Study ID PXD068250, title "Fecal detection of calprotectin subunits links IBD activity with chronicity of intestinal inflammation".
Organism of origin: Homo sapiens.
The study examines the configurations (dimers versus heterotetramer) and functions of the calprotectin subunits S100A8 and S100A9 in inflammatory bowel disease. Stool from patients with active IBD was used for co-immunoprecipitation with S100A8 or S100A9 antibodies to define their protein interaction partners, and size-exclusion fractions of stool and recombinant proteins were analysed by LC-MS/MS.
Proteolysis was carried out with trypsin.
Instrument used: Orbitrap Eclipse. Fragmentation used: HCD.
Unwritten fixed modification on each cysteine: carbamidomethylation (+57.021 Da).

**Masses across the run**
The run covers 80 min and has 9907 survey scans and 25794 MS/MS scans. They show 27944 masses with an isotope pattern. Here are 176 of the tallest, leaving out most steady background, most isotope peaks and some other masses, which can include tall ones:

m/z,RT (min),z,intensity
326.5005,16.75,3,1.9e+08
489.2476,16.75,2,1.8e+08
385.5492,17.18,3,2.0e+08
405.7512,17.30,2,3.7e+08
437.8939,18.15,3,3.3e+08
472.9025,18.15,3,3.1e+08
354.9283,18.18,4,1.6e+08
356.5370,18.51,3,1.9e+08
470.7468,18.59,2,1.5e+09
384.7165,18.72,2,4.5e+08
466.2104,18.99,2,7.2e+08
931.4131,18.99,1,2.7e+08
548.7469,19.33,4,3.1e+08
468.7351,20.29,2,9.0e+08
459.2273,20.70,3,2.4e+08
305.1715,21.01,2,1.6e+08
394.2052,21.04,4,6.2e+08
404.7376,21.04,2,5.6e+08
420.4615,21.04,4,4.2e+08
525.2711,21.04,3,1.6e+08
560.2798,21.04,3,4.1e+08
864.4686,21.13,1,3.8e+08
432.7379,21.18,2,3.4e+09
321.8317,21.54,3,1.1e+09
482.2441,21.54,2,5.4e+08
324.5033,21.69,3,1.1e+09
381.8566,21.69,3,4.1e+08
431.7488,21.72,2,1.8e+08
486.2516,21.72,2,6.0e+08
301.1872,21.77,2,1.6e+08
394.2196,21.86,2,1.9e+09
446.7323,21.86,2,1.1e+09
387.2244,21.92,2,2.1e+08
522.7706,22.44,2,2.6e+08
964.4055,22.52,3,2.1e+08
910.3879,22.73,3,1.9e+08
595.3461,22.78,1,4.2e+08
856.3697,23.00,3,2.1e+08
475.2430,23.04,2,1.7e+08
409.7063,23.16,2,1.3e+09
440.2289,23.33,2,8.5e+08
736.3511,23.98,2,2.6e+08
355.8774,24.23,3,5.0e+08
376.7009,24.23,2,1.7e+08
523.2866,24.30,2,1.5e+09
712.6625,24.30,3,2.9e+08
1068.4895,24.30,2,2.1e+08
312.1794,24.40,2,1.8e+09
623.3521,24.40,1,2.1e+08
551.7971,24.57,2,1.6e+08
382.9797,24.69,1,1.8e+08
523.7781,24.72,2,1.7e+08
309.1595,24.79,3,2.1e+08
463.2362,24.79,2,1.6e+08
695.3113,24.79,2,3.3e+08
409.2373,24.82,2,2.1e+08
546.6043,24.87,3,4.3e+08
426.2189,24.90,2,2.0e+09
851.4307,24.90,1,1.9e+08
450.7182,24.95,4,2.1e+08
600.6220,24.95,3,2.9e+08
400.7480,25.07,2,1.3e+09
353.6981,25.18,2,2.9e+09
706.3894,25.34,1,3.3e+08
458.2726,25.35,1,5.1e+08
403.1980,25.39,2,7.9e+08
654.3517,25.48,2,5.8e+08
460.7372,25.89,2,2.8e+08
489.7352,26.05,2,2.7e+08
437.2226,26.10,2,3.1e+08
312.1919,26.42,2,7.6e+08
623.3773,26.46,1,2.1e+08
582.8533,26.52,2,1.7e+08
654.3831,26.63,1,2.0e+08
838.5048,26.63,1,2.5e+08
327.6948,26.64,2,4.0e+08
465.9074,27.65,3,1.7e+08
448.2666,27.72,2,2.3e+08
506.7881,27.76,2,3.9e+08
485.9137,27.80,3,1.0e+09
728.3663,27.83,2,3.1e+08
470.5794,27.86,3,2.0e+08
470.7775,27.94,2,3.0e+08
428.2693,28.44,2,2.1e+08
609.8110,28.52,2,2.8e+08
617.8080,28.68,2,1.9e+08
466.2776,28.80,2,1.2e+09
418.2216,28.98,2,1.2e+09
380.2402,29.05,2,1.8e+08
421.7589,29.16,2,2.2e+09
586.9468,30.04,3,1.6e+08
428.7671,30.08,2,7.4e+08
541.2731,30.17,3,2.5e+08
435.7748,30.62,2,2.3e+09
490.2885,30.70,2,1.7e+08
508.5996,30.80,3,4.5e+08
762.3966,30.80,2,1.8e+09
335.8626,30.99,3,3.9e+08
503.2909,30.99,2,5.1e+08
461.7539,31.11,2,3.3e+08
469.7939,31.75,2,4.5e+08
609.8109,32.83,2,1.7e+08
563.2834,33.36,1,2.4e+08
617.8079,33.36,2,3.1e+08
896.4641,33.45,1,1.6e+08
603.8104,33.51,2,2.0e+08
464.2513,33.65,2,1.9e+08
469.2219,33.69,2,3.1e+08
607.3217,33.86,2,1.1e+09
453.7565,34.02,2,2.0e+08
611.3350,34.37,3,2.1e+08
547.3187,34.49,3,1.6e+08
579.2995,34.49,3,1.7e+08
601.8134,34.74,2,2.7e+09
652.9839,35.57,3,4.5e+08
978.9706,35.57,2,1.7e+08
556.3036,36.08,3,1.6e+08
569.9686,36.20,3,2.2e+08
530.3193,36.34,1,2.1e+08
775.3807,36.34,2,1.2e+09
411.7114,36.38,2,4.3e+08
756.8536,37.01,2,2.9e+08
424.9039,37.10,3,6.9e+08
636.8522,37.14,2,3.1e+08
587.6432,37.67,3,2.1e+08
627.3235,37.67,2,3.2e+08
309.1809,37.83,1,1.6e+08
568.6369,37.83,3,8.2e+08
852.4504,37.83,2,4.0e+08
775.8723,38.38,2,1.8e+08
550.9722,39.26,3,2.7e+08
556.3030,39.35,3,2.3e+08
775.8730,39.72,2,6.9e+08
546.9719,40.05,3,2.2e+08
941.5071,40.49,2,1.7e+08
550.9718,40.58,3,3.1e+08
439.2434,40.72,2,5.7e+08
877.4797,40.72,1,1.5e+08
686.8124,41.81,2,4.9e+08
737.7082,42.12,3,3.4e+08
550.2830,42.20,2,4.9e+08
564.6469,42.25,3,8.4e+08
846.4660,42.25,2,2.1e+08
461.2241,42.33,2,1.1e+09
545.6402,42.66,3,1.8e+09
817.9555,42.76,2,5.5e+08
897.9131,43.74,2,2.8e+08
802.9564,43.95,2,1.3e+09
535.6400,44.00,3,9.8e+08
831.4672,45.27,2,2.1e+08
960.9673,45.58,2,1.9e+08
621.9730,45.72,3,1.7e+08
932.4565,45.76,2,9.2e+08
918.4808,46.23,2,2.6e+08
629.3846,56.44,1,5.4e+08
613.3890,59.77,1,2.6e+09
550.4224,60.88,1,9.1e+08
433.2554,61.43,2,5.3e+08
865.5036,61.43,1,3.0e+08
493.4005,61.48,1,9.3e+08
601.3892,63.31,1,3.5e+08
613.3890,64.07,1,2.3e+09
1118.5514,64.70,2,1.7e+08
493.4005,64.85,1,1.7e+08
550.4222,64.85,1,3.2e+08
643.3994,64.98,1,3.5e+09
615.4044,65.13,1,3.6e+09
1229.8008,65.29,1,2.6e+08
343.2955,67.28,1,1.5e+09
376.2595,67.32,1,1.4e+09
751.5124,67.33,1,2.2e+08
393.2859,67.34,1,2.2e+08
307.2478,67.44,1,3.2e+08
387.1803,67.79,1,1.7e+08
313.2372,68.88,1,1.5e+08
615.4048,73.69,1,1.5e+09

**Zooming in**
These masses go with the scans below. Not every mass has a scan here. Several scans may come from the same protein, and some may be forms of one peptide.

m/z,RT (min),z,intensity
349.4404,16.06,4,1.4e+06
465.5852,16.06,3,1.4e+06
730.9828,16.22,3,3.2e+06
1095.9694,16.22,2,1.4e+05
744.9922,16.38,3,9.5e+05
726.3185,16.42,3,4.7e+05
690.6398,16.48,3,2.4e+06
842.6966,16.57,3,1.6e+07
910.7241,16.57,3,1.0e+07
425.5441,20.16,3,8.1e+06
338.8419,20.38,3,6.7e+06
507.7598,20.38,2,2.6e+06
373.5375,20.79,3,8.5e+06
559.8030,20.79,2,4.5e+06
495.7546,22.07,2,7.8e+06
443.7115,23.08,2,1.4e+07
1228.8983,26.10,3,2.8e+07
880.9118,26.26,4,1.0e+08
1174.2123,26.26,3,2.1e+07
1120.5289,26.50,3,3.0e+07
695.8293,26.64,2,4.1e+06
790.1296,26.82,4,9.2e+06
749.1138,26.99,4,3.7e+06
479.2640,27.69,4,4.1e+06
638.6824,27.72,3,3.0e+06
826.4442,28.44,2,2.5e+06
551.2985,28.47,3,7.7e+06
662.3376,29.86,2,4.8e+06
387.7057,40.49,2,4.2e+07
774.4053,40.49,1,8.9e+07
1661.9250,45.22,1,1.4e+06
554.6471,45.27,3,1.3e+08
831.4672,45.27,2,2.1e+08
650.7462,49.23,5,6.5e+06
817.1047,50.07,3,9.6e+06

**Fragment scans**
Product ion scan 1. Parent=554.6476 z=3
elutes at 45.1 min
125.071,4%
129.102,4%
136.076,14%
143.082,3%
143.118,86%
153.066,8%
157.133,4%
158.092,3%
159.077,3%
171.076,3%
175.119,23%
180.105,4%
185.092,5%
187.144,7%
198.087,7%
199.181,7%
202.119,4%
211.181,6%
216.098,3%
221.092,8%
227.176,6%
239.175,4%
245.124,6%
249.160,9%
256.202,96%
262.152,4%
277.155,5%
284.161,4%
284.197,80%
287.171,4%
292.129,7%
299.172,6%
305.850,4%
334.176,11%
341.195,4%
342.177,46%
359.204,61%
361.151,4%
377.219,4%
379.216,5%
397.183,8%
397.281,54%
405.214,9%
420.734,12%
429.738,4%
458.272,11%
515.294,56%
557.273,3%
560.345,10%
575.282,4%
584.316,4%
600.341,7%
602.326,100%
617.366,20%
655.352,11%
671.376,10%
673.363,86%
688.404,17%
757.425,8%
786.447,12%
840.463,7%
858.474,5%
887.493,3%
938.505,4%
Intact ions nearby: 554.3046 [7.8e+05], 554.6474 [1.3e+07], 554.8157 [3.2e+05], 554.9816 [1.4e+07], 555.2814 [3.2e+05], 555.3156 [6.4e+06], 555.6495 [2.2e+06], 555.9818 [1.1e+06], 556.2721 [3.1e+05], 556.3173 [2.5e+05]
Interpreted peaks:
136.08,immonium Y
143.12,a2
158.09,y1-NH3
159.08,int AS
175.12,y1
180.11,y3++
185.09,int PS
198.09,int ASG-H2O
199.18,int LI-CO
216.10,int ASG
227.18,int LI
245.12,y2-NH3
249.16,int IY-CO
256.20,a3
262.15,y2
277.16,int IY
284.16,int VPS
284.20,b3
341.20,y3-H2O
342.18,y3-NH3
359.20,y3
458.27,y4
515.29,y5
584.32,y6-H2O
602.33,y6
655.35,y7-H2O
673.36,y7
786.45,y8
887.49,y9
Putative peptide: GLIYR[+14.0157]ASTLASGVPSR
Probability: 0.85
Lower-ranked matches: none close

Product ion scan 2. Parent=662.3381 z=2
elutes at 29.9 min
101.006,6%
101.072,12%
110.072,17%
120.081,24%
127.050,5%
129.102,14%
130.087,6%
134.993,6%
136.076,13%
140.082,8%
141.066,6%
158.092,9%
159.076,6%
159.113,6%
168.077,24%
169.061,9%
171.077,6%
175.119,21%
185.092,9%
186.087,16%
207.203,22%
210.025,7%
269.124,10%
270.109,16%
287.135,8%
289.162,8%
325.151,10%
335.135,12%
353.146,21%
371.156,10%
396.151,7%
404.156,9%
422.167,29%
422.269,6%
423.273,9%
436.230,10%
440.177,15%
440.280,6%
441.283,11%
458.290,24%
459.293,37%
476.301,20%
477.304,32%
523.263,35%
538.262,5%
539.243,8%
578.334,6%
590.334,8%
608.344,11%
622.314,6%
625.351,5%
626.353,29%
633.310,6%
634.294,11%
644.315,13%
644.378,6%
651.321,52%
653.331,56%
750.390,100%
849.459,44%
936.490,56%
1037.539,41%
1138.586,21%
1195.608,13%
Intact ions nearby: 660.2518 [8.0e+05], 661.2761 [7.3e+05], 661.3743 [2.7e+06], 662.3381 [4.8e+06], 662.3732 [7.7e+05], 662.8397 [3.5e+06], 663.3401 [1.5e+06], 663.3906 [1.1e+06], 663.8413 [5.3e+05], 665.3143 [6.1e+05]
Interpreted peaks:
101.07,a1
120.08,immonium F
141.07,int GT-H2O
158.09,a2
159.08,int GT
168.08,b2-H2O
169.06,b2-NH3
175.12,y1
186.09,b2
269.12,b3-H2O
270.11,b3-NH3
287.14,b3
289.16,y2
371.16,b4-NH3
436.23,y3
523.26,y4
633.31,y5-H2O
634.29,y5-NH3
651.32,y5
653.33,parent-H2O++
750.39,y6
849.46,y7
936.49,y8
1037.54,y9
1138.59,y10
1195.61,y11
Putative peptide: QGTTSVVQSFNR
Probability: 0.99
Lower-ranked matches: none close

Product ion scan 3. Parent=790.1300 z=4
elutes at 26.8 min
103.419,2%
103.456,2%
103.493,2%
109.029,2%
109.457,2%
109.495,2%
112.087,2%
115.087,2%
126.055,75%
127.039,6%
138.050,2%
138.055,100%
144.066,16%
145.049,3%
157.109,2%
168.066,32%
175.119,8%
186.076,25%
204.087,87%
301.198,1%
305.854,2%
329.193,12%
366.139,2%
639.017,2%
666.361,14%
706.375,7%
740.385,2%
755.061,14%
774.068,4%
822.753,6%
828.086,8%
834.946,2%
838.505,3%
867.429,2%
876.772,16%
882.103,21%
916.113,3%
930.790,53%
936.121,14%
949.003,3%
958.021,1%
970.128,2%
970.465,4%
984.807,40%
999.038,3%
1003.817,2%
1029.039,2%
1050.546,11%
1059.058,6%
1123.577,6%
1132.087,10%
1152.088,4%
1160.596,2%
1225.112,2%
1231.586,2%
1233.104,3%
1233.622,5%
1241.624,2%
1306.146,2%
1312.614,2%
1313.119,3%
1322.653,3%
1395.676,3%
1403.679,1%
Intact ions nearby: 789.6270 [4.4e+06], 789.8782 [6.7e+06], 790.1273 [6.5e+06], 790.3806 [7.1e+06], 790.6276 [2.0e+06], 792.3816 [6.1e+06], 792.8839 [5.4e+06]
Interpreted peaks: nothing assigned
Putative peptide: no peptide assigned

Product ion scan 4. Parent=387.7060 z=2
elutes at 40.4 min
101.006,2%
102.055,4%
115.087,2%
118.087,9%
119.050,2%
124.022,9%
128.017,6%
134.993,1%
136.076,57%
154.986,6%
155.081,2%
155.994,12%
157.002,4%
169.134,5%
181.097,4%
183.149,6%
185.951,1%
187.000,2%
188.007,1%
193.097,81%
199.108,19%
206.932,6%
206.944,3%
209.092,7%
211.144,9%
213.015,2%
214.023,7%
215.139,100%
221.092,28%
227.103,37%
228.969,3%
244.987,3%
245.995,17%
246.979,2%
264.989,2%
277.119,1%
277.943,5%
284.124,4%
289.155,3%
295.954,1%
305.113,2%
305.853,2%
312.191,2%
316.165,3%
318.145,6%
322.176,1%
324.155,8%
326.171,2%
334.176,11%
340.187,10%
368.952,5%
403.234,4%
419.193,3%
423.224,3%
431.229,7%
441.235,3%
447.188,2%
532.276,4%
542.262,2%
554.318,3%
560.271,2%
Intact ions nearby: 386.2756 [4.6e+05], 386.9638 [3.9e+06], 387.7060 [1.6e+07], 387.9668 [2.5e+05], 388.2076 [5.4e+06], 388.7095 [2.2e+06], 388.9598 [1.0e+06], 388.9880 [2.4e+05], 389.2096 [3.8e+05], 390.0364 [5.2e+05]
Interpreted peaks:
102.06,immonium E
118.09,y1
136.08,immonium Y
183.15,int LP-CO
193.10,a2
199.11,int PE-CO
209.09,int PE-H2O
211.14,int LP
215.14,y2
221.09,b2
227.10,int PE
316.17,b3-H2O
322.18,int LPE-H2O
324.16,int PEP
326.17,y3-H2O
334.18,b3
340.19,int LPE
403.23,a4
423.22,y4-H2O
431.23,b4
441.24,y4
532.28,a5
542.26,b5-H2O
554.32,y5
560.27,b5
Putative peptide: GYLPEPV
Probability: 0.90
Lower-ranked matches: none close

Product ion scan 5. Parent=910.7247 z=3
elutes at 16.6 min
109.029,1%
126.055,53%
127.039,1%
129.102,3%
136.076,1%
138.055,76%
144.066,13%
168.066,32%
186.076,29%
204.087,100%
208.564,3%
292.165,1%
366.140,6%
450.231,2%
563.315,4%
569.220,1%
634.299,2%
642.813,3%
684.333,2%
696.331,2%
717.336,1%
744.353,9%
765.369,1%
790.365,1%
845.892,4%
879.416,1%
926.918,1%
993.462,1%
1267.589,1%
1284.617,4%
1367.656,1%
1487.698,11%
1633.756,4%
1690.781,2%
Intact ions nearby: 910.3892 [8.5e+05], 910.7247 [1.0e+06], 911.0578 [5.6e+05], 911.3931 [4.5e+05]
Interpreted peaks:
136.08,immonium Y
138.06,ox HexNAc fragment
144.07,ox HexNAc fragment
168.07,ox HexNAc-2H2O
186.08,ox HexNAc-H2O
204.09,ox HexNAc
292.17,b2
366.14,ox HexHexNAc
450.23,y4
563.32,y5
642.81,Y0++
744.35,Y1++
765.37,y7
845.89,Y2++
879.42,y8
926.92,Y3++
993.46,y9
1284.62,Y0
1487.70,Y1
1633.76,Y1+Fuc
1690.78,Y2
Putative peptide: YKN[+1444.5339]NSDISSTR isolated at M+1
Probability: 0.90
Lower-ranked matches: none close
From: Immunoglobulin heavy constant mu (IGHM, P01871)

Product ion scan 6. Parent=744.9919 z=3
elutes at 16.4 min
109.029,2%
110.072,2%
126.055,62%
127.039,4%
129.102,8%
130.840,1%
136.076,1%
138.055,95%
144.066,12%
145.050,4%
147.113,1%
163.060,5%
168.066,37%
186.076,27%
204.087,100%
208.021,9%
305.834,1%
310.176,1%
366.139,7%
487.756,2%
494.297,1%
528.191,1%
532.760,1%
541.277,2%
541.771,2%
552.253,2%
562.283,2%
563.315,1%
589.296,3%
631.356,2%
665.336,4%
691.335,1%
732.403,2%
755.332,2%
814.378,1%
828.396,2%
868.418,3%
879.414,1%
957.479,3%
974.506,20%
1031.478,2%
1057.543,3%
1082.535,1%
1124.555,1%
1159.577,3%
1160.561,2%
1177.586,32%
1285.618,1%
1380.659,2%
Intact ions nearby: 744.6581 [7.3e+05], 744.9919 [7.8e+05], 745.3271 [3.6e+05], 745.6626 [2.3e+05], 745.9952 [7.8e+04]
Interpreted peaks:
110.07,immonium H
129.10,y1-H2O
136.08,immonium Y
138.06,ox HexNAc fragment
144.07,ox HexNAc fragment
147.11,y1
168.07,ox HexNAc-2H2O
186.08,ox HexNAc-H2O
204.09,ox HexNAc
310.18,y2
366.14,ox HexHexNAc
487.76,Y0++
494.30,y4
528.19,ox Hex2HexNAc
552.25,b5
589.30,Y1++
631.36,y5
665.34,b6
732.40,y6
828.40,b7
974.51,Y0
1177.59,Y1
1380.66,Y2
Putative peptide: N[+1257.4494]QTHAIYK isolated at M+1
Probability: 0.90
Lower-ranked matches: none close
From: Pancreatic secretory granule membrane major glycoprotein GP2 (GP2, P55259)

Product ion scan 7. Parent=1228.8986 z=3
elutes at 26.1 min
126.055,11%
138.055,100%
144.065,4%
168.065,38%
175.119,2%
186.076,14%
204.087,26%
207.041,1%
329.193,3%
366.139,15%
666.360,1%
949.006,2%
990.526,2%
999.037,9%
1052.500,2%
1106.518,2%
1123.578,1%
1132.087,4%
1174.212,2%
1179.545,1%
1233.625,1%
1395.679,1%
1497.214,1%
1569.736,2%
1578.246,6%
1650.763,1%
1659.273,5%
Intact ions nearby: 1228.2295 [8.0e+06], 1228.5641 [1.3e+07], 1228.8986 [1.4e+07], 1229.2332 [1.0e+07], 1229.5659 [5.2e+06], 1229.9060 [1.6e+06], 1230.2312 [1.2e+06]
Interpreted peaks: nothing assigned
Putative peptide: no peptide assigned

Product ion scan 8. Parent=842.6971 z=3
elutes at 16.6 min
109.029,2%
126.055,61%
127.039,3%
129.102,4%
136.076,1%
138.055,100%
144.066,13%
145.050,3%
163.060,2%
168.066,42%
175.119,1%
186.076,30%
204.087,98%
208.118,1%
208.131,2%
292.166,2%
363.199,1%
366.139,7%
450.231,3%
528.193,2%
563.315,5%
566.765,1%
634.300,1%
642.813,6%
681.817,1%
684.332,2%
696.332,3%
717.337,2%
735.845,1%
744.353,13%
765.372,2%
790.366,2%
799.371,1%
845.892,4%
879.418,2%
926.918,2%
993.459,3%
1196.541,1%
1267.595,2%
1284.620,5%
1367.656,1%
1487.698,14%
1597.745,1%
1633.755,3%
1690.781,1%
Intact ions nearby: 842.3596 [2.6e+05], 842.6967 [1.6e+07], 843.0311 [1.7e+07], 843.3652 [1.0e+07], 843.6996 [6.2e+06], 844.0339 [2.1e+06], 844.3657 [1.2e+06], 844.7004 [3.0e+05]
Interpreted peaks:
136.08,immonium Y
138.06,ox HexNAc fragment
144.07,ox HexNAc fragment
168.07,ox HexNAc-2H2O
175.12,y1
186.08,ox HexNAc-H2O
204.09,ox HexNAc
292.17,b2
363.20,y3
366.14,ox HexHexNAc
450.23,y4
528.19,ox Hex2HexNAc
563.32,y5
642.81,Y0++
744.35,Y1++
765.37,y7
845.89,Y2++
879.42,y8
926.92,Y3++
993.46,y9
1284.62,Y0
1487.70,Y1
1633.76,Y1+Fuc
1690.78,Y2
Putative peptide: YKN[+1241.4545]NSDISSTR
Probability: 0.90
Lower-ranked matches: none close
From: Immunoglobulin heavy constant mu (IGHM, P01871)

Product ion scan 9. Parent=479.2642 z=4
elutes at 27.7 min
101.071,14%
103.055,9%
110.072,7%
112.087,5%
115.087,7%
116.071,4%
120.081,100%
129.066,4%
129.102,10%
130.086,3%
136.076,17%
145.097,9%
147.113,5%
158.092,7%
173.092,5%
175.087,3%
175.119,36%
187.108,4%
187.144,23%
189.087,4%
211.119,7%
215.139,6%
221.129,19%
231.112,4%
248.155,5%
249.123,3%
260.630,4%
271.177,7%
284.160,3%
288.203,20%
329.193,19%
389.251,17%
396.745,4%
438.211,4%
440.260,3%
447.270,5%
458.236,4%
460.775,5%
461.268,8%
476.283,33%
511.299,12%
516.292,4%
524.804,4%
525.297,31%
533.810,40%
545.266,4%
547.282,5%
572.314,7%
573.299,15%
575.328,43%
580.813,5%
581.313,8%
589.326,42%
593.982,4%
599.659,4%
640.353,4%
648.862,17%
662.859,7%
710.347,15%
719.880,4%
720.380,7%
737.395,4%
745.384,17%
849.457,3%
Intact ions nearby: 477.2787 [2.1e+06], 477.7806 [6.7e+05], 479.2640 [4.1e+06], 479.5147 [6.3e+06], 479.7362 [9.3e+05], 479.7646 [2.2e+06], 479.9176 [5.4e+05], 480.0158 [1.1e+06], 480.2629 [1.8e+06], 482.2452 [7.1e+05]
Interpreted peaks:
101.07,immonium Q
112.09,immonium R-NH3
120.08,immonium F
145.10,a2
158.09,y1-NH3
173.09,b2
175.12,y1
187.14,int TI-CO
189.09,int ST
215.14,int TI
271.18,y2-NH3
288.20,y2
329.19,b3
389.25,y3
396.75,b7++
461.27,b8++
476.28,y4
516.29,b9-H2O++
525.30,b9++
572.31,y5-H2O
573.30,y5-NH3
580.81,b10-NH3++
589.33,b10++
662.86,b11++
719.88,b12++
737.40,y6
Putative peptide: TARPPLREQQFNSTIR
Probability: 0.99
Lower-ranked matches: none close

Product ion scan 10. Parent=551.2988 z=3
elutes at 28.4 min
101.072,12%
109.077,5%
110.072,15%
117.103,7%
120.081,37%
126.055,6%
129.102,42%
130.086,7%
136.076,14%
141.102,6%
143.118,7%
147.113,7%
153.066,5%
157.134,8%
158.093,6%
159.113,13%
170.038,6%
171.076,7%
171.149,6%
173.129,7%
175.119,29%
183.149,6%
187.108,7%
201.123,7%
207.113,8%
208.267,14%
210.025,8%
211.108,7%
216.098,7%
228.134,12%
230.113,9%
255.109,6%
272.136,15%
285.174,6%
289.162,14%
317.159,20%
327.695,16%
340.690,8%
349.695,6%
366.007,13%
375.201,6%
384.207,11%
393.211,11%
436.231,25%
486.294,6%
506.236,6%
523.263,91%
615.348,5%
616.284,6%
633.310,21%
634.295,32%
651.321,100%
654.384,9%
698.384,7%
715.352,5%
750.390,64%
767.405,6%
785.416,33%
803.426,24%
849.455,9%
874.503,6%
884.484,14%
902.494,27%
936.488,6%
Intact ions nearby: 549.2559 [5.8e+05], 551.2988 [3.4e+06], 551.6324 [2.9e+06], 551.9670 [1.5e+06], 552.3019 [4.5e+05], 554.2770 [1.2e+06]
Compared with scan 2, this peptide measures about 328.21 Da heavier. The peaks in common include that scan's y1, y2, y3, y4, y5, y6, y7 and y8. Moved by the same mass: that scan's b3 to 615.35 (b6 here).
Interpreted peaks:
101.07,immonium Q
120.08,immonium F
158.09,y1-NH3
159.11,int SV-CO
173.13,int VT-CO
175.12,y1
187.11,int SV
201.12,int VT
216.10,int QS
228.13,int VQ
230.11,int TQ
272.14,y2-NH3
289.16,y2
317.16,y5-H2O++
349.70,b7-H2O++
393.21,b8-H2O++
436.23,y3
506.24,y4-NH3
523.26,y4
615.35,b6
633.31,y5-H2O
634.30,y5-NH3
651.32,y5
698.38,b7-H2O
750.39,y6
785.42,b8-H2O
803.43,b8
849.46,y7
874.50,a9
884.48,b9-H2O
902.49,b9
936.49,y8
Putative peptide: KVTQGTTSVVQSFNR
Probability: 0.99
Lower-ranked matches: none close

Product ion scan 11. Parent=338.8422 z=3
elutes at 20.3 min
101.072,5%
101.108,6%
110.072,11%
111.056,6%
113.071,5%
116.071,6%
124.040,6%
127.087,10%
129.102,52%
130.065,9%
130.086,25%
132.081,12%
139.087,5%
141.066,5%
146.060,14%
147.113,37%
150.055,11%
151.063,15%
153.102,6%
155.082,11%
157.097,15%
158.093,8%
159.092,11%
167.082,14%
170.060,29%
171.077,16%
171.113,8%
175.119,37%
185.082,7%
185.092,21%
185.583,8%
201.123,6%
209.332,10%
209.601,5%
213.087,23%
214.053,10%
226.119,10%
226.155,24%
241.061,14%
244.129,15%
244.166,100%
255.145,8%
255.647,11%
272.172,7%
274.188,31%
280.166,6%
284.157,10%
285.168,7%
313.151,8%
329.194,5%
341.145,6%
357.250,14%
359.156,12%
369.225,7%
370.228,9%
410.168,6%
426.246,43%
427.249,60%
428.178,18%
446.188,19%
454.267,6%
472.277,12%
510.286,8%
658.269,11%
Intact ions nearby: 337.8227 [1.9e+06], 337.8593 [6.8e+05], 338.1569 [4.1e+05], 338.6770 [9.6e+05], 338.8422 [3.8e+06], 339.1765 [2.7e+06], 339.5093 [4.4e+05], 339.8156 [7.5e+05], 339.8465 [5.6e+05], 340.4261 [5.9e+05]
Interpreted peaks:
101.11,a1
129.10,y1-H2O
130.09,y1-NH3
147.11,y1
171.08,b3-H2O++
226.12,b2-H2O
226.16,y2-H2O
244.13,b2
244.17,y2
285.17,y5++
341.15,b3-H2O
357.25,y3
359.16,b3
428.18,b4-H2O
446.19,b4
454.27,y4-H2O
472.28,y4
658.27,b6
Putative peptide: KDDSPDLPK
Probability: 0.99
Lower-ranked matches: none close
From: Albumin (ALB, P02769, Bos taurus), a common contaminant

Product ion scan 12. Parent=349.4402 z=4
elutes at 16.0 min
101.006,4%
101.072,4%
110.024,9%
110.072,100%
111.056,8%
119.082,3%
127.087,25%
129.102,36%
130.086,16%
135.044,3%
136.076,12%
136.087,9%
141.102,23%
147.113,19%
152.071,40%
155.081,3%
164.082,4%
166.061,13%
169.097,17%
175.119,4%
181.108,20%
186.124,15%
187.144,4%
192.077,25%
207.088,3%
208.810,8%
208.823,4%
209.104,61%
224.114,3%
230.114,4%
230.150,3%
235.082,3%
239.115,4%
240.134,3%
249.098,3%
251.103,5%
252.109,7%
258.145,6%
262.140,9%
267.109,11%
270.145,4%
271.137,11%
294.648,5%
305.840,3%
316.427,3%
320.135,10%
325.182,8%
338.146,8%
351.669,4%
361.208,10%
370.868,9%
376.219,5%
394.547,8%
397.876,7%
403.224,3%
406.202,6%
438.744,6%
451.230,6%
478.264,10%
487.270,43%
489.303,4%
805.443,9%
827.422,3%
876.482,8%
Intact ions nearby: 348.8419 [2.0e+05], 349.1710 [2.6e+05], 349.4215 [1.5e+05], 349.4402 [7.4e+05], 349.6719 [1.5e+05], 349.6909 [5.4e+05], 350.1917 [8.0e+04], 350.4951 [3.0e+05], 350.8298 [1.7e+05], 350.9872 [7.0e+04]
Interpreted peaks:
110.07,immonium H
129.10,y1-H2O
130.09,y1-NH3
147.11,y1
181.11,y3++
186.12,a2
262.14,y2
270.15,int PAT
325.18,y9+++
361.21,y3
370.87,y10+++
394.55,y11+++
403.22,y7++
438.74,y8++
478.26,y9-H2O++
487.27,y9++
489.30,y4
805.44,y7
876.48,y8
Putative peptide: NVAHPATNTKVDK
Probability: 0.99
Lower-ranked matches: none close

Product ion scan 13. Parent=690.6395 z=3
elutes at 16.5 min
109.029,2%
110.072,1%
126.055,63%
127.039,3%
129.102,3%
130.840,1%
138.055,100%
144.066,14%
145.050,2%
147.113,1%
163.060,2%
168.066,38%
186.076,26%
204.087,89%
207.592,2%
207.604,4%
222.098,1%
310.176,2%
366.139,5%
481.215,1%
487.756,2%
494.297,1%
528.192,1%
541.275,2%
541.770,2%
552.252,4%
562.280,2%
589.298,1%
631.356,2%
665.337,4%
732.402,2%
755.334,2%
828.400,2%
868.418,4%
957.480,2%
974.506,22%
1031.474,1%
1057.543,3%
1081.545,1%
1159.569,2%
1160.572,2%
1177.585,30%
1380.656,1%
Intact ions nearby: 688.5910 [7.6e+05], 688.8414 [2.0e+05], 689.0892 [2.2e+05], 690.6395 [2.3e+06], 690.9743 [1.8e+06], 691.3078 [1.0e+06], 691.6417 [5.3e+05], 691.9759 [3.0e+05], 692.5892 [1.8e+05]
Interpreted peaks:
110.07,immonium H
129.10,y1-H2O
138.06,ox HexNAc fragment
144.07,ox HexNAc fragment
147.11,y1
168.07,ox HexNAc-2H2O
186.08,ox HexNAc-H2O
204.09,ox HexNAc
310.18,y2
366.14,ox HexHexNAc
481.22,b4
487.76,Y0++
494.30,y4
528.19,ox Hex2HexNAc
552.25,b5
589.30,Y1++
631.36,y5
665.34,b6
732.40,y6
828.40,b7
974.51,Y0
1177.59,Y1
1380.66,Y2
Putative peptide: N[+1095.3966]QTHAIYK
Probability: 0.90
Lower-ranked matches: none close
From: Pancreatic secretory granule membrane major glycoprotein GP2 (GP2, P55259)

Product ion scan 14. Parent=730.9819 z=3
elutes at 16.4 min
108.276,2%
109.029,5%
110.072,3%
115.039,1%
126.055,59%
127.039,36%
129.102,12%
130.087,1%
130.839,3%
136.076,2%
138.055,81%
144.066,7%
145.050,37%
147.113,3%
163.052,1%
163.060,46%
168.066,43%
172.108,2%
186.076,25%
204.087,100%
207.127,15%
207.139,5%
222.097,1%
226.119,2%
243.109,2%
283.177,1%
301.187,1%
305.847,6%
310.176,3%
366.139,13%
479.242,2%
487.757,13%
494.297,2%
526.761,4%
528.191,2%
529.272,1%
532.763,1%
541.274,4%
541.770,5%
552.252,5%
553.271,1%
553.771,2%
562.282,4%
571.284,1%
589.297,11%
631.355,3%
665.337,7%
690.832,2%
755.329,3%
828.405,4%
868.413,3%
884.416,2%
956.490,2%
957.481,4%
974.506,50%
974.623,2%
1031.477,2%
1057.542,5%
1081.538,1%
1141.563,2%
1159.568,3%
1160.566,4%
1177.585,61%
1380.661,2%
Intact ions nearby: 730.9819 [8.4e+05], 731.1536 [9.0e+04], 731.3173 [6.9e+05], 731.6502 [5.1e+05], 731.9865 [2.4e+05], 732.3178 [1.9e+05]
Interpreted peaks:
110.07,immonium H
129.10,y1-H2O
130.09,y1-NH3
136.08,immonium Y
138.06,ox HexNAc fragment
144.07,ox HexNAc fragment
147.11,y1
168.07,ox HexNAc-2H2O
186.08,ox HexNAc-H2O
204.09,ox HexNAc
243.11,b2
310.18,y2
366.14,ox HexHexNAc
487.76,Y0++
494.30,y4
528.19,ox Hex2HexNAc
552.25,b5
589.30,Y1++
631.36,y5
665.34,b6
690.83,Y2++
828.41,b7
974.51,Y0
1177.59,Y1
1380.66,Y2
Putative peptide: N[+1216.4229]QTHAIYK
Probability: 0.90
Lower-ranked matches: none close
From: Pancreatic secretory granule membrane major glycoprotein GP2 (GP2, P55259)

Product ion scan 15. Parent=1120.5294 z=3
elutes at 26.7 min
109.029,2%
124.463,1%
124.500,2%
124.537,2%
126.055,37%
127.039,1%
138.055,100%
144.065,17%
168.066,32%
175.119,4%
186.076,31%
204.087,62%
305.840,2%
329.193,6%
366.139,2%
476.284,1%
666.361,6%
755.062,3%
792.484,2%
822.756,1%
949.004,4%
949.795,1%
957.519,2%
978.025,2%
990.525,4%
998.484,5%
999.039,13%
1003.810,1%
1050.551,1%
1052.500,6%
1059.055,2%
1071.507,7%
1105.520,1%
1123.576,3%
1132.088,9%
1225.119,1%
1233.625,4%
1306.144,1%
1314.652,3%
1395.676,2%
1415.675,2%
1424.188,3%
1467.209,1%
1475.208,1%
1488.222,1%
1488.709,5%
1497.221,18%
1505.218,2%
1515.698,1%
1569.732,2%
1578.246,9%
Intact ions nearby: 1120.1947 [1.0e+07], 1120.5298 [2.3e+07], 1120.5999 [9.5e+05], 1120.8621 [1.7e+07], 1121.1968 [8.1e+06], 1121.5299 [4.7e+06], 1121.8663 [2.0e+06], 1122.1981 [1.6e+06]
Interpreted peaks:
138.06,ox HexNAc fragment
144.07,ox HexNAc fragment
168.07,ox HexNAc-2H2O
175.12,y1
186.08,ox HexNAc-H2O
204.09,ox HexNAc
329.19,b3
366.14,ox HexHexNAc
476.28,y4
755.06,Y1+Fuc+++
792.48,b7
822.76,Y2+Fuc+++
957.52,Y0++
1059.06,Y1++
1105.52,y9-NH3
1132.09,Y1+Fuc++
1233.63,Y2+Fuc++
Putative peptide: TARPPLREQQFN[+1444.5339]STIR isolated at M+1
Probability: 0.90
Lower-ranked matches: none close

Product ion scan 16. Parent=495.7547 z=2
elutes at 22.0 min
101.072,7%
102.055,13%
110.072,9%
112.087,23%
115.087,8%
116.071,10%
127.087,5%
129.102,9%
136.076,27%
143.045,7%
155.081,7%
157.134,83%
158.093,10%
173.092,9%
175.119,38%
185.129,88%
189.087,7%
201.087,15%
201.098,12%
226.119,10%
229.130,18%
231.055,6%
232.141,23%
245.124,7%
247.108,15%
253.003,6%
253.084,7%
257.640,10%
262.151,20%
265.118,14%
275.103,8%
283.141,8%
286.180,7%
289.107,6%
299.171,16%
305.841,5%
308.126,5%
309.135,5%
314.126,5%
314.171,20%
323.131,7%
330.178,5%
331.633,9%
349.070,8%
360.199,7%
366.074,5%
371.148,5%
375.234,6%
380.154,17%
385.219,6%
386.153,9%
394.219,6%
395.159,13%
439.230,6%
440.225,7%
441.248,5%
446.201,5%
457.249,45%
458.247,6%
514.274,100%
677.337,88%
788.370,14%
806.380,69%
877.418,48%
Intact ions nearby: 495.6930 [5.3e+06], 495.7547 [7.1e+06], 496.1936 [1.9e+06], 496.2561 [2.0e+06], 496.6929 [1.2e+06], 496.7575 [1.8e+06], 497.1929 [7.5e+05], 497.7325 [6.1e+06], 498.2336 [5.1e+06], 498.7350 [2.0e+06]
Interpreted peaks:
101.07,immonium Q
102.06,immonium E
112.09,immonium R-NH3
127.09,int GP-CO
136.08,immonium Y
155.08,int GP
157.13,a2
158.09,y1-NH3
173.09,int AE-CO
175.12,y1
185.13,b2
201.09,int AE
226.12,int PQ
229.13,y4++
232.14,y2
257.64,y5++
283.14,int GPQ
314.17,b3
360.20,y3
440.23,y4-NH3
446.20,int YGPQ
457.25,y4
514.27,y5
677.34,y6
788.37,y7-H2O
806.38,y7
877.42,y8
Putative peptide: LAEYGPQGR
Probability: 0.99
Lower-ranked matches: none close
From: Calcium-activated chloride channel regulator 1 (CLCA1, A8K7I4)

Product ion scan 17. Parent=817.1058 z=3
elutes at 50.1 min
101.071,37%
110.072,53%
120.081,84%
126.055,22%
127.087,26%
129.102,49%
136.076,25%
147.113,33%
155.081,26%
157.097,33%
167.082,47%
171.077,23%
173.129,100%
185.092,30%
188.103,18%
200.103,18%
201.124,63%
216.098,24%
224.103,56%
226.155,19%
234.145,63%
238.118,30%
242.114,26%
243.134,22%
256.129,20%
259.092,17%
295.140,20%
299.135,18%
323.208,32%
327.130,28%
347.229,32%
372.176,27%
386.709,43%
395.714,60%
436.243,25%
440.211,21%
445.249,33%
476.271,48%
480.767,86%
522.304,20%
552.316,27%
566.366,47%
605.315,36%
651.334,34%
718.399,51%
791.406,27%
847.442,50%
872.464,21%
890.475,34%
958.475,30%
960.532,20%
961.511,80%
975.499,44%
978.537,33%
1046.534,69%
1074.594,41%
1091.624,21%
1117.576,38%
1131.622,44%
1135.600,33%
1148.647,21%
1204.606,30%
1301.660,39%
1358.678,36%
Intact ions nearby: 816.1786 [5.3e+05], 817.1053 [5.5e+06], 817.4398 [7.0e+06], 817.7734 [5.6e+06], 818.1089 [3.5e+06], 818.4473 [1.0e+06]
Interpreted peaks:
101.07,a1
110.07,immonium H
127.09,int GP-CO
129.10,y1-H2O
147.11,y1
155.08,int GP
157.10,int PS-CO
167.08,int PS-H2O
173.13,int TV-CO
185.09,int PS
188.10,a2
200.10,int AQ
201.12,int TV
216.10,b2
224.10,int GPS-H2O
234.15,y2
238.12,int PSA-H2O
242.11,int GPS
243.13,int EL
256.13,int PSA
259.09,int EE
327.13,b4-NH3
347.23,y3
372.18,int ELE
395.71,b8-H2O++
440.21,b5-NH3
445.25,b9-H2O++
476.27,y4
480.77,b10-H2O++
552.32,b6-H2O
605.32,y5
651.33,y12++
718.40,y6
791.41,b8-NH3
847.44,y7
890.48,b9-NH3
958.48,y8-NH3
960.53,b10-H2O
961.51,b10-NH3
975.50,y8
978.54,b10
1046.53,y9
1074.59,b11-NH3
1091.62,b11
1117.58,y10
1131.62,b12-NH3
1148.65,b12
1204.61,y11
1301.66,y12
1358.68,y13
Putative peptide: QSGAIIHTVALGPSAAQELEELSK
Probability: 0.99
Lower-ranked matches: none close
From: Calcium-activated chloride channel regulator 1 (CLCA1, A8K7I4)

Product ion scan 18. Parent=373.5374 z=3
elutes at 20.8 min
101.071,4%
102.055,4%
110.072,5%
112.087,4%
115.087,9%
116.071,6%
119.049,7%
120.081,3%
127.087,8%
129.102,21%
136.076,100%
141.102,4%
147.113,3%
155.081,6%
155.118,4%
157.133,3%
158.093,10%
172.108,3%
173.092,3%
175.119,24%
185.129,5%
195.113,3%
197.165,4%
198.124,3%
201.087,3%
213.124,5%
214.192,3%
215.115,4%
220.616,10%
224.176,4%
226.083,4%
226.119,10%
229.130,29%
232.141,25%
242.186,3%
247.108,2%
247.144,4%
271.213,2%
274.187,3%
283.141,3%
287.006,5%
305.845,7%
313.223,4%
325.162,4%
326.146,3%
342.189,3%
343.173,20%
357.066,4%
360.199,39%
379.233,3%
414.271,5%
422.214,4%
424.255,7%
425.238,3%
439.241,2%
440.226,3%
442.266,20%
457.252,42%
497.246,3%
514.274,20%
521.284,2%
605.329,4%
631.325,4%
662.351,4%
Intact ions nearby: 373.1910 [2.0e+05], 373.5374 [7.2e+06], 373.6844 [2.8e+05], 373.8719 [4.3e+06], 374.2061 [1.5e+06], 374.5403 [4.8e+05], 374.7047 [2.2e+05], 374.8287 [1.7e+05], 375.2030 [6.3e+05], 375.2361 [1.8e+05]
Compared with scan 16, the neutral mass is about 128.10 Da heavier. The peaks in common include scan 16's y1, y2, y3, y4, y4++ and y5. Moved by the same mass: scan 16's b2 to 313.22 (b3 here), b3 to 442.27 (b4 here).
Interpreted peaks:
101.07,immonium Q
102.06,immonium E
112.09,immonium R-NH3
127.09,int GP-CO
136.08,immonium Y
155.08,int GP
157.13,int LA-CO
158.09,y1-NH3
173.09,int AE-CO
175.12,y1
185.13,int LA
198.12,int PQ-CO
201.09,int AE
213.12,b4-NH3++
214.19,a2
215.12,y2-NH3
220.62,y4-NH3++
224.18,b2-H2O
226.12,int PQ
229.13,y4++
232.14,y2
242.19,b2
283.14,int GPQ
313.22,b3
342.19,y3-H2O
343.17,y3-NH3
360.20,y3
414.27,a4
424.26,b4-H2O
425.24,b4-NH3
439.24,y4-H2O
440.23,y4-NH3
442.27,b4
457.25,y4
497.25,y5-NH3
514.27,y5
605.33,b5
662.35,b6
Putative peptide: KLAEYGPQGR
Probability: 0.99
Lower-ranked matches: none close
From: Calcium-activated chloride channel regulator 1 (CLCA1, A8K7I4)

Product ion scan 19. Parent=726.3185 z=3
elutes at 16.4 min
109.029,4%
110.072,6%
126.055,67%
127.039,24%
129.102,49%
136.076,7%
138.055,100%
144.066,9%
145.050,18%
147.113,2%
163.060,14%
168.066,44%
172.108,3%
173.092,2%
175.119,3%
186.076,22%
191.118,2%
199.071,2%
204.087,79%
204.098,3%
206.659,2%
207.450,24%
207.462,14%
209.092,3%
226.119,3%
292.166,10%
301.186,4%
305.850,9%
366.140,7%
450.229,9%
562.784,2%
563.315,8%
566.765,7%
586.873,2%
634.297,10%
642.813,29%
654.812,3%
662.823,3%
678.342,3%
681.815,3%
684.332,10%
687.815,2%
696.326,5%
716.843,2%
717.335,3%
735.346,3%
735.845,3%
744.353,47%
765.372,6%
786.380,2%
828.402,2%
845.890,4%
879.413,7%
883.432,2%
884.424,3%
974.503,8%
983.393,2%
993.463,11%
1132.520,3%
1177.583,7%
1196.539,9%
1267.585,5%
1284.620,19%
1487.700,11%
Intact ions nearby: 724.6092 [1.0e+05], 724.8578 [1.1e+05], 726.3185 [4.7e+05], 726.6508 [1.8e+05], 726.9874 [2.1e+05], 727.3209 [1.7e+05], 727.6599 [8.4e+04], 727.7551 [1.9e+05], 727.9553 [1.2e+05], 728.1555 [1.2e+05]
Interpreted peaks:
136.08,immonium Y
138.06,ox HexNAc fragment
144.07,ox HexNAc fragment
168.07,ox HexNAc-2H2O
175.12,y1
186.08,ox HexNAc-H2O
204.09,ox HexNAc
292.17,b2
366.14,ox HexHexNAc
450.23,y4
563.32,y5
642.81,Y0++
678.34,y6
744.35,Y1++
765.37,y7
845.89,Y2++
879.41,y8
993.46,y9
1284.62,Y0
1487.70,Y1
Putative peptide: YKN[+892.3172]NSDISSTR
Probability: 0.90
Lower-ranked matches: none close
From: Immunoglobulin heavy constant mu (IGHM, P01871)

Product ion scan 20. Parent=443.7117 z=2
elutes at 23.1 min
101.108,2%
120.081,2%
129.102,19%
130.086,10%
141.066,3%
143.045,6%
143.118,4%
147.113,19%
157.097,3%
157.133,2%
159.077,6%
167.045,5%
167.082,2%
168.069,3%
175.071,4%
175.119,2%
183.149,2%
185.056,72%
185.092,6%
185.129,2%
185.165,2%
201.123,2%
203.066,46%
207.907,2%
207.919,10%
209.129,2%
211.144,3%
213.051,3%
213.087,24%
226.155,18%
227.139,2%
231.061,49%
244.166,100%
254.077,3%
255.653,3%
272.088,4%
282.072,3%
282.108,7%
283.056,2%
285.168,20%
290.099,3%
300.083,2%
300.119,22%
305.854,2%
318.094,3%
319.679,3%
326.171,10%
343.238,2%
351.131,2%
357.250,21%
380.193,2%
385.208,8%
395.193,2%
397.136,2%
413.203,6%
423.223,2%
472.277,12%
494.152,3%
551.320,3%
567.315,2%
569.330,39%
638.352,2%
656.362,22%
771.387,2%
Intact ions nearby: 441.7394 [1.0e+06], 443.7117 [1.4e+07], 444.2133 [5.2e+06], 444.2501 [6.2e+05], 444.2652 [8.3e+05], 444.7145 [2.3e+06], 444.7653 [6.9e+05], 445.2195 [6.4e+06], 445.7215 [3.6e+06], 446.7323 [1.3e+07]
Compared with scan 11, this peptide measures about 128.10 Da lighter. Recurring here: that scan's y1, y2, y3, y4 and y5++. Moved by the same mass: that scan's b3 to 231.06 (b2 here), b4 to 318.09 (b3 here).
Interpreted peaks:
101.11,immonium K
129.10,y1-H2O
130.09,y1-NH3
147.11,y1
157.10,int SP-CO
167.08,int SP-H2O
183.15,int LP-CO
185.09,int SP
203.07,a2
211.14,int LP
213.05,b2-H2O
213.09,int PD
226.16,y2-H2O
227.14,y2-NH3
231.06,b2
244.17,y2
282.11,int DSP-H2O
285.17,y5++
290.10,a3
300.08,b3-H2O
300.12,int DSP
318.09,b3
319.68,y6-H2O++
326.17,int PDL
357.25,y3
397.14,b4-H2O
413.20,int SPDL
423.22,int PDLP
472.28,y4
551.32,y5-H2O
569.33,y5
638.35,y6-H2O
656.36,y6
771.39,y7
Putative peptide: DDSPDLPK
Probability: 0.99
Lower-ranked matches: none close
From: Albumin (ALB, P02769, Bos taurus), a common contaminant

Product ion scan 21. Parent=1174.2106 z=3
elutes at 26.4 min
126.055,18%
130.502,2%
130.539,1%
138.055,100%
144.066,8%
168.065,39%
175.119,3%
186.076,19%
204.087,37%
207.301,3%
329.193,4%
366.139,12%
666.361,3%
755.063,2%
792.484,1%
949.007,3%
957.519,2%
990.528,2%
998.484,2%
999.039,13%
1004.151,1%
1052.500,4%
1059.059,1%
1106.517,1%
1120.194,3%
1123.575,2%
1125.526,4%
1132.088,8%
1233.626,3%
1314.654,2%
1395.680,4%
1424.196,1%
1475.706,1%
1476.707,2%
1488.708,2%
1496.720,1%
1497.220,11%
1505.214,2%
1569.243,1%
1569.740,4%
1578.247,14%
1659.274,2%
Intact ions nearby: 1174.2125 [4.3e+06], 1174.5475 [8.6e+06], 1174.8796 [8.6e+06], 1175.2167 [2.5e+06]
Interpreted peaks:
138.06,ox HexNAc fragment
144.07,ox HexNAc fragment
168.07,ox HexNAc-2H2O
175.12,y1
186.08,ox HexNAc-H2O
204.09,ox HexNAc
329.19,b3
366.14,ox HexHexNAc
755.06,Y1+Fuc+++
792.48,b7
957.52,Y0++
1059.06,Y1++
1132.09,Y1+Fuc++
1233.63,Y2+Fuc++
Putative peptide: TARPPLREQQFN[+1606.5867]STIR
Probability: 0.90
Lower-ranked matches: none close

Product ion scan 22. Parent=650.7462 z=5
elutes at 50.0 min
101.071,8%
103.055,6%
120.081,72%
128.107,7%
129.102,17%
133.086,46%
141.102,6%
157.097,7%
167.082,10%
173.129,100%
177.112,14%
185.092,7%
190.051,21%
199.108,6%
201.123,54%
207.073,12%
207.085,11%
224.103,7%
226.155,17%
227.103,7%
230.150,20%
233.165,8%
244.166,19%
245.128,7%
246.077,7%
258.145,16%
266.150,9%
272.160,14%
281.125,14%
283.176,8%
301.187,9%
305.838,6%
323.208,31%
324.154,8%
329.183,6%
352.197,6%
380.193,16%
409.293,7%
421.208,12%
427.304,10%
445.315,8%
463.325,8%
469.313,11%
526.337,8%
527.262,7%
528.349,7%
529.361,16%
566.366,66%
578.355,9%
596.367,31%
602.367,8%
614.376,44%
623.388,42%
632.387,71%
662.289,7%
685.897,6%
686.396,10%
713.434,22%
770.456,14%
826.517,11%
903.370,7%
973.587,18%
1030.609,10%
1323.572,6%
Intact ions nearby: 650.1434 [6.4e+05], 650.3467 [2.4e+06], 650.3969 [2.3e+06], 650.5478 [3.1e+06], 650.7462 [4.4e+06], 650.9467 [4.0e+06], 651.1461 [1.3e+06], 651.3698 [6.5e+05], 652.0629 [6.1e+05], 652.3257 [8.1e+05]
Interpreted peaks: nothing assigned
Putative peptide: unidentified

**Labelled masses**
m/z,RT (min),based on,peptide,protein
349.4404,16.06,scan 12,NVAHPATNTKVDK,-
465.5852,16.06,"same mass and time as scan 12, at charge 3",NVAHPATNTKVDK,-
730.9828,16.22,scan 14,N[+1216.4229]QTHAIYK,GP2
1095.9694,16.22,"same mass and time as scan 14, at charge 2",N[+1216.4229]QTHAIYK,GP2
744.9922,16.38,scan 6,N[+1257.4494]QTHAIYK isolated at M+1,GP2
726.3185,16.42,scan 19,YKN[+892.3172]NSDISSTR,IGHM
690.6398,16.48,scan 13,N[+1095.3966]QTHAIYK,GP2
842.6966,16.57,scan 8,YKN[+1241.4545]NSDISSTR,IGHM
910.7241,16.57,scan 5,YKN[+1444.5339]NSDISSTR isolated at M+1,IGHM
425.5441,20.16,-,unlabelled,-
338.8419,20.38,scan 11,KDDSPDLPK,"ALB of Bos taurus, a contaminant"
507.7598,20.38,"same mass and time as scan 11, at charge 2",KDDSPDLPK,"ALB of Bos taurus, a contaminant"
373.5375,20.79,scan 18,KLAEYGPQGR,CLCA1
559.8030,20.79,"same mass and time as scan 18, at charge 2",KLAEYGPQGR,CLCA1
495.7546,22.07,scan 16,LAEYGPQGR,CLCA1
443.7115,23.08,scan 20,DDSPDLPK,"ALB of Bos taurus, a contaminant"
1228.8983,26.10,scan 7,unlabelled,-
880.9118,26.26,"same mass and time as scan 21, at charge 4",TARPPLREQQFN[+1606.5867]STIR,-
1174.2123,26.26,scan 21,TARPPLREQQFN[+1606.5867]STIR,-
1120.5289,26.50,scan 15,TARPPLREQQFN[+1444.5339]STIR isolated at M+1,-
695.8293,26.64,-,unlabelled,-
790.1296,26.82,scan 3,unlabelled,-
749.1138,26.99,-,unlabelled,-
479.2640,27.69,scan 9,TARPPLREQQFNSTIR,-
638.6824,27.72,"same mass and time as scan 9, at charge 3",TARPPLREQQFNSTIR,-
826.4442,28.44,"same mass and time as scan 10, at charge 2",KVTQGTTSVVQSFNR,-
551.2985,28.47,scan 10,KVTQGTTSVVQSFNR,-
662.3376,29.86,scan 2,QGTTSVVQSFNR,-
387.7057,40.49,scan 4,GYLPEPV,-
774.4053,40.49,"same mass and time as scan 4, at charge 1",GYLPEPV,-
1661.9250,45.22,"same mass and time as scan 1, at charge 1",GLIYR[+14.0157]ASTLASGVPSR,-
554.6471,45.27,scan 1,GLIYR[+14.0157]ASTLASGVPSR,-
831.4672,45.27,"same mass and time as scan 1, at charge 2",GLIYR[+14.0157]ASTLASGVPSR,-
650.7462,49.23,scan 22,unlabelled,-
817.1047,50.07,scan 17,QSGAIIHTVALGPSAAQELEELSK,CLCA1

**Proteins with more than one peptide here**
- Scans 11 and 20: 2 peptides of Albumin (ALB, P02769, Bos taurus), a common contaminant. These scans cover residues 130-138 of its 607 residues.
- Scans 16, 17 and 18: 3 peptides of Calcium-activated chloride channel regulator 1 (CLCA1, A8K7I4). These scans cover residues 143-152 and 427-450 of its 914 residues.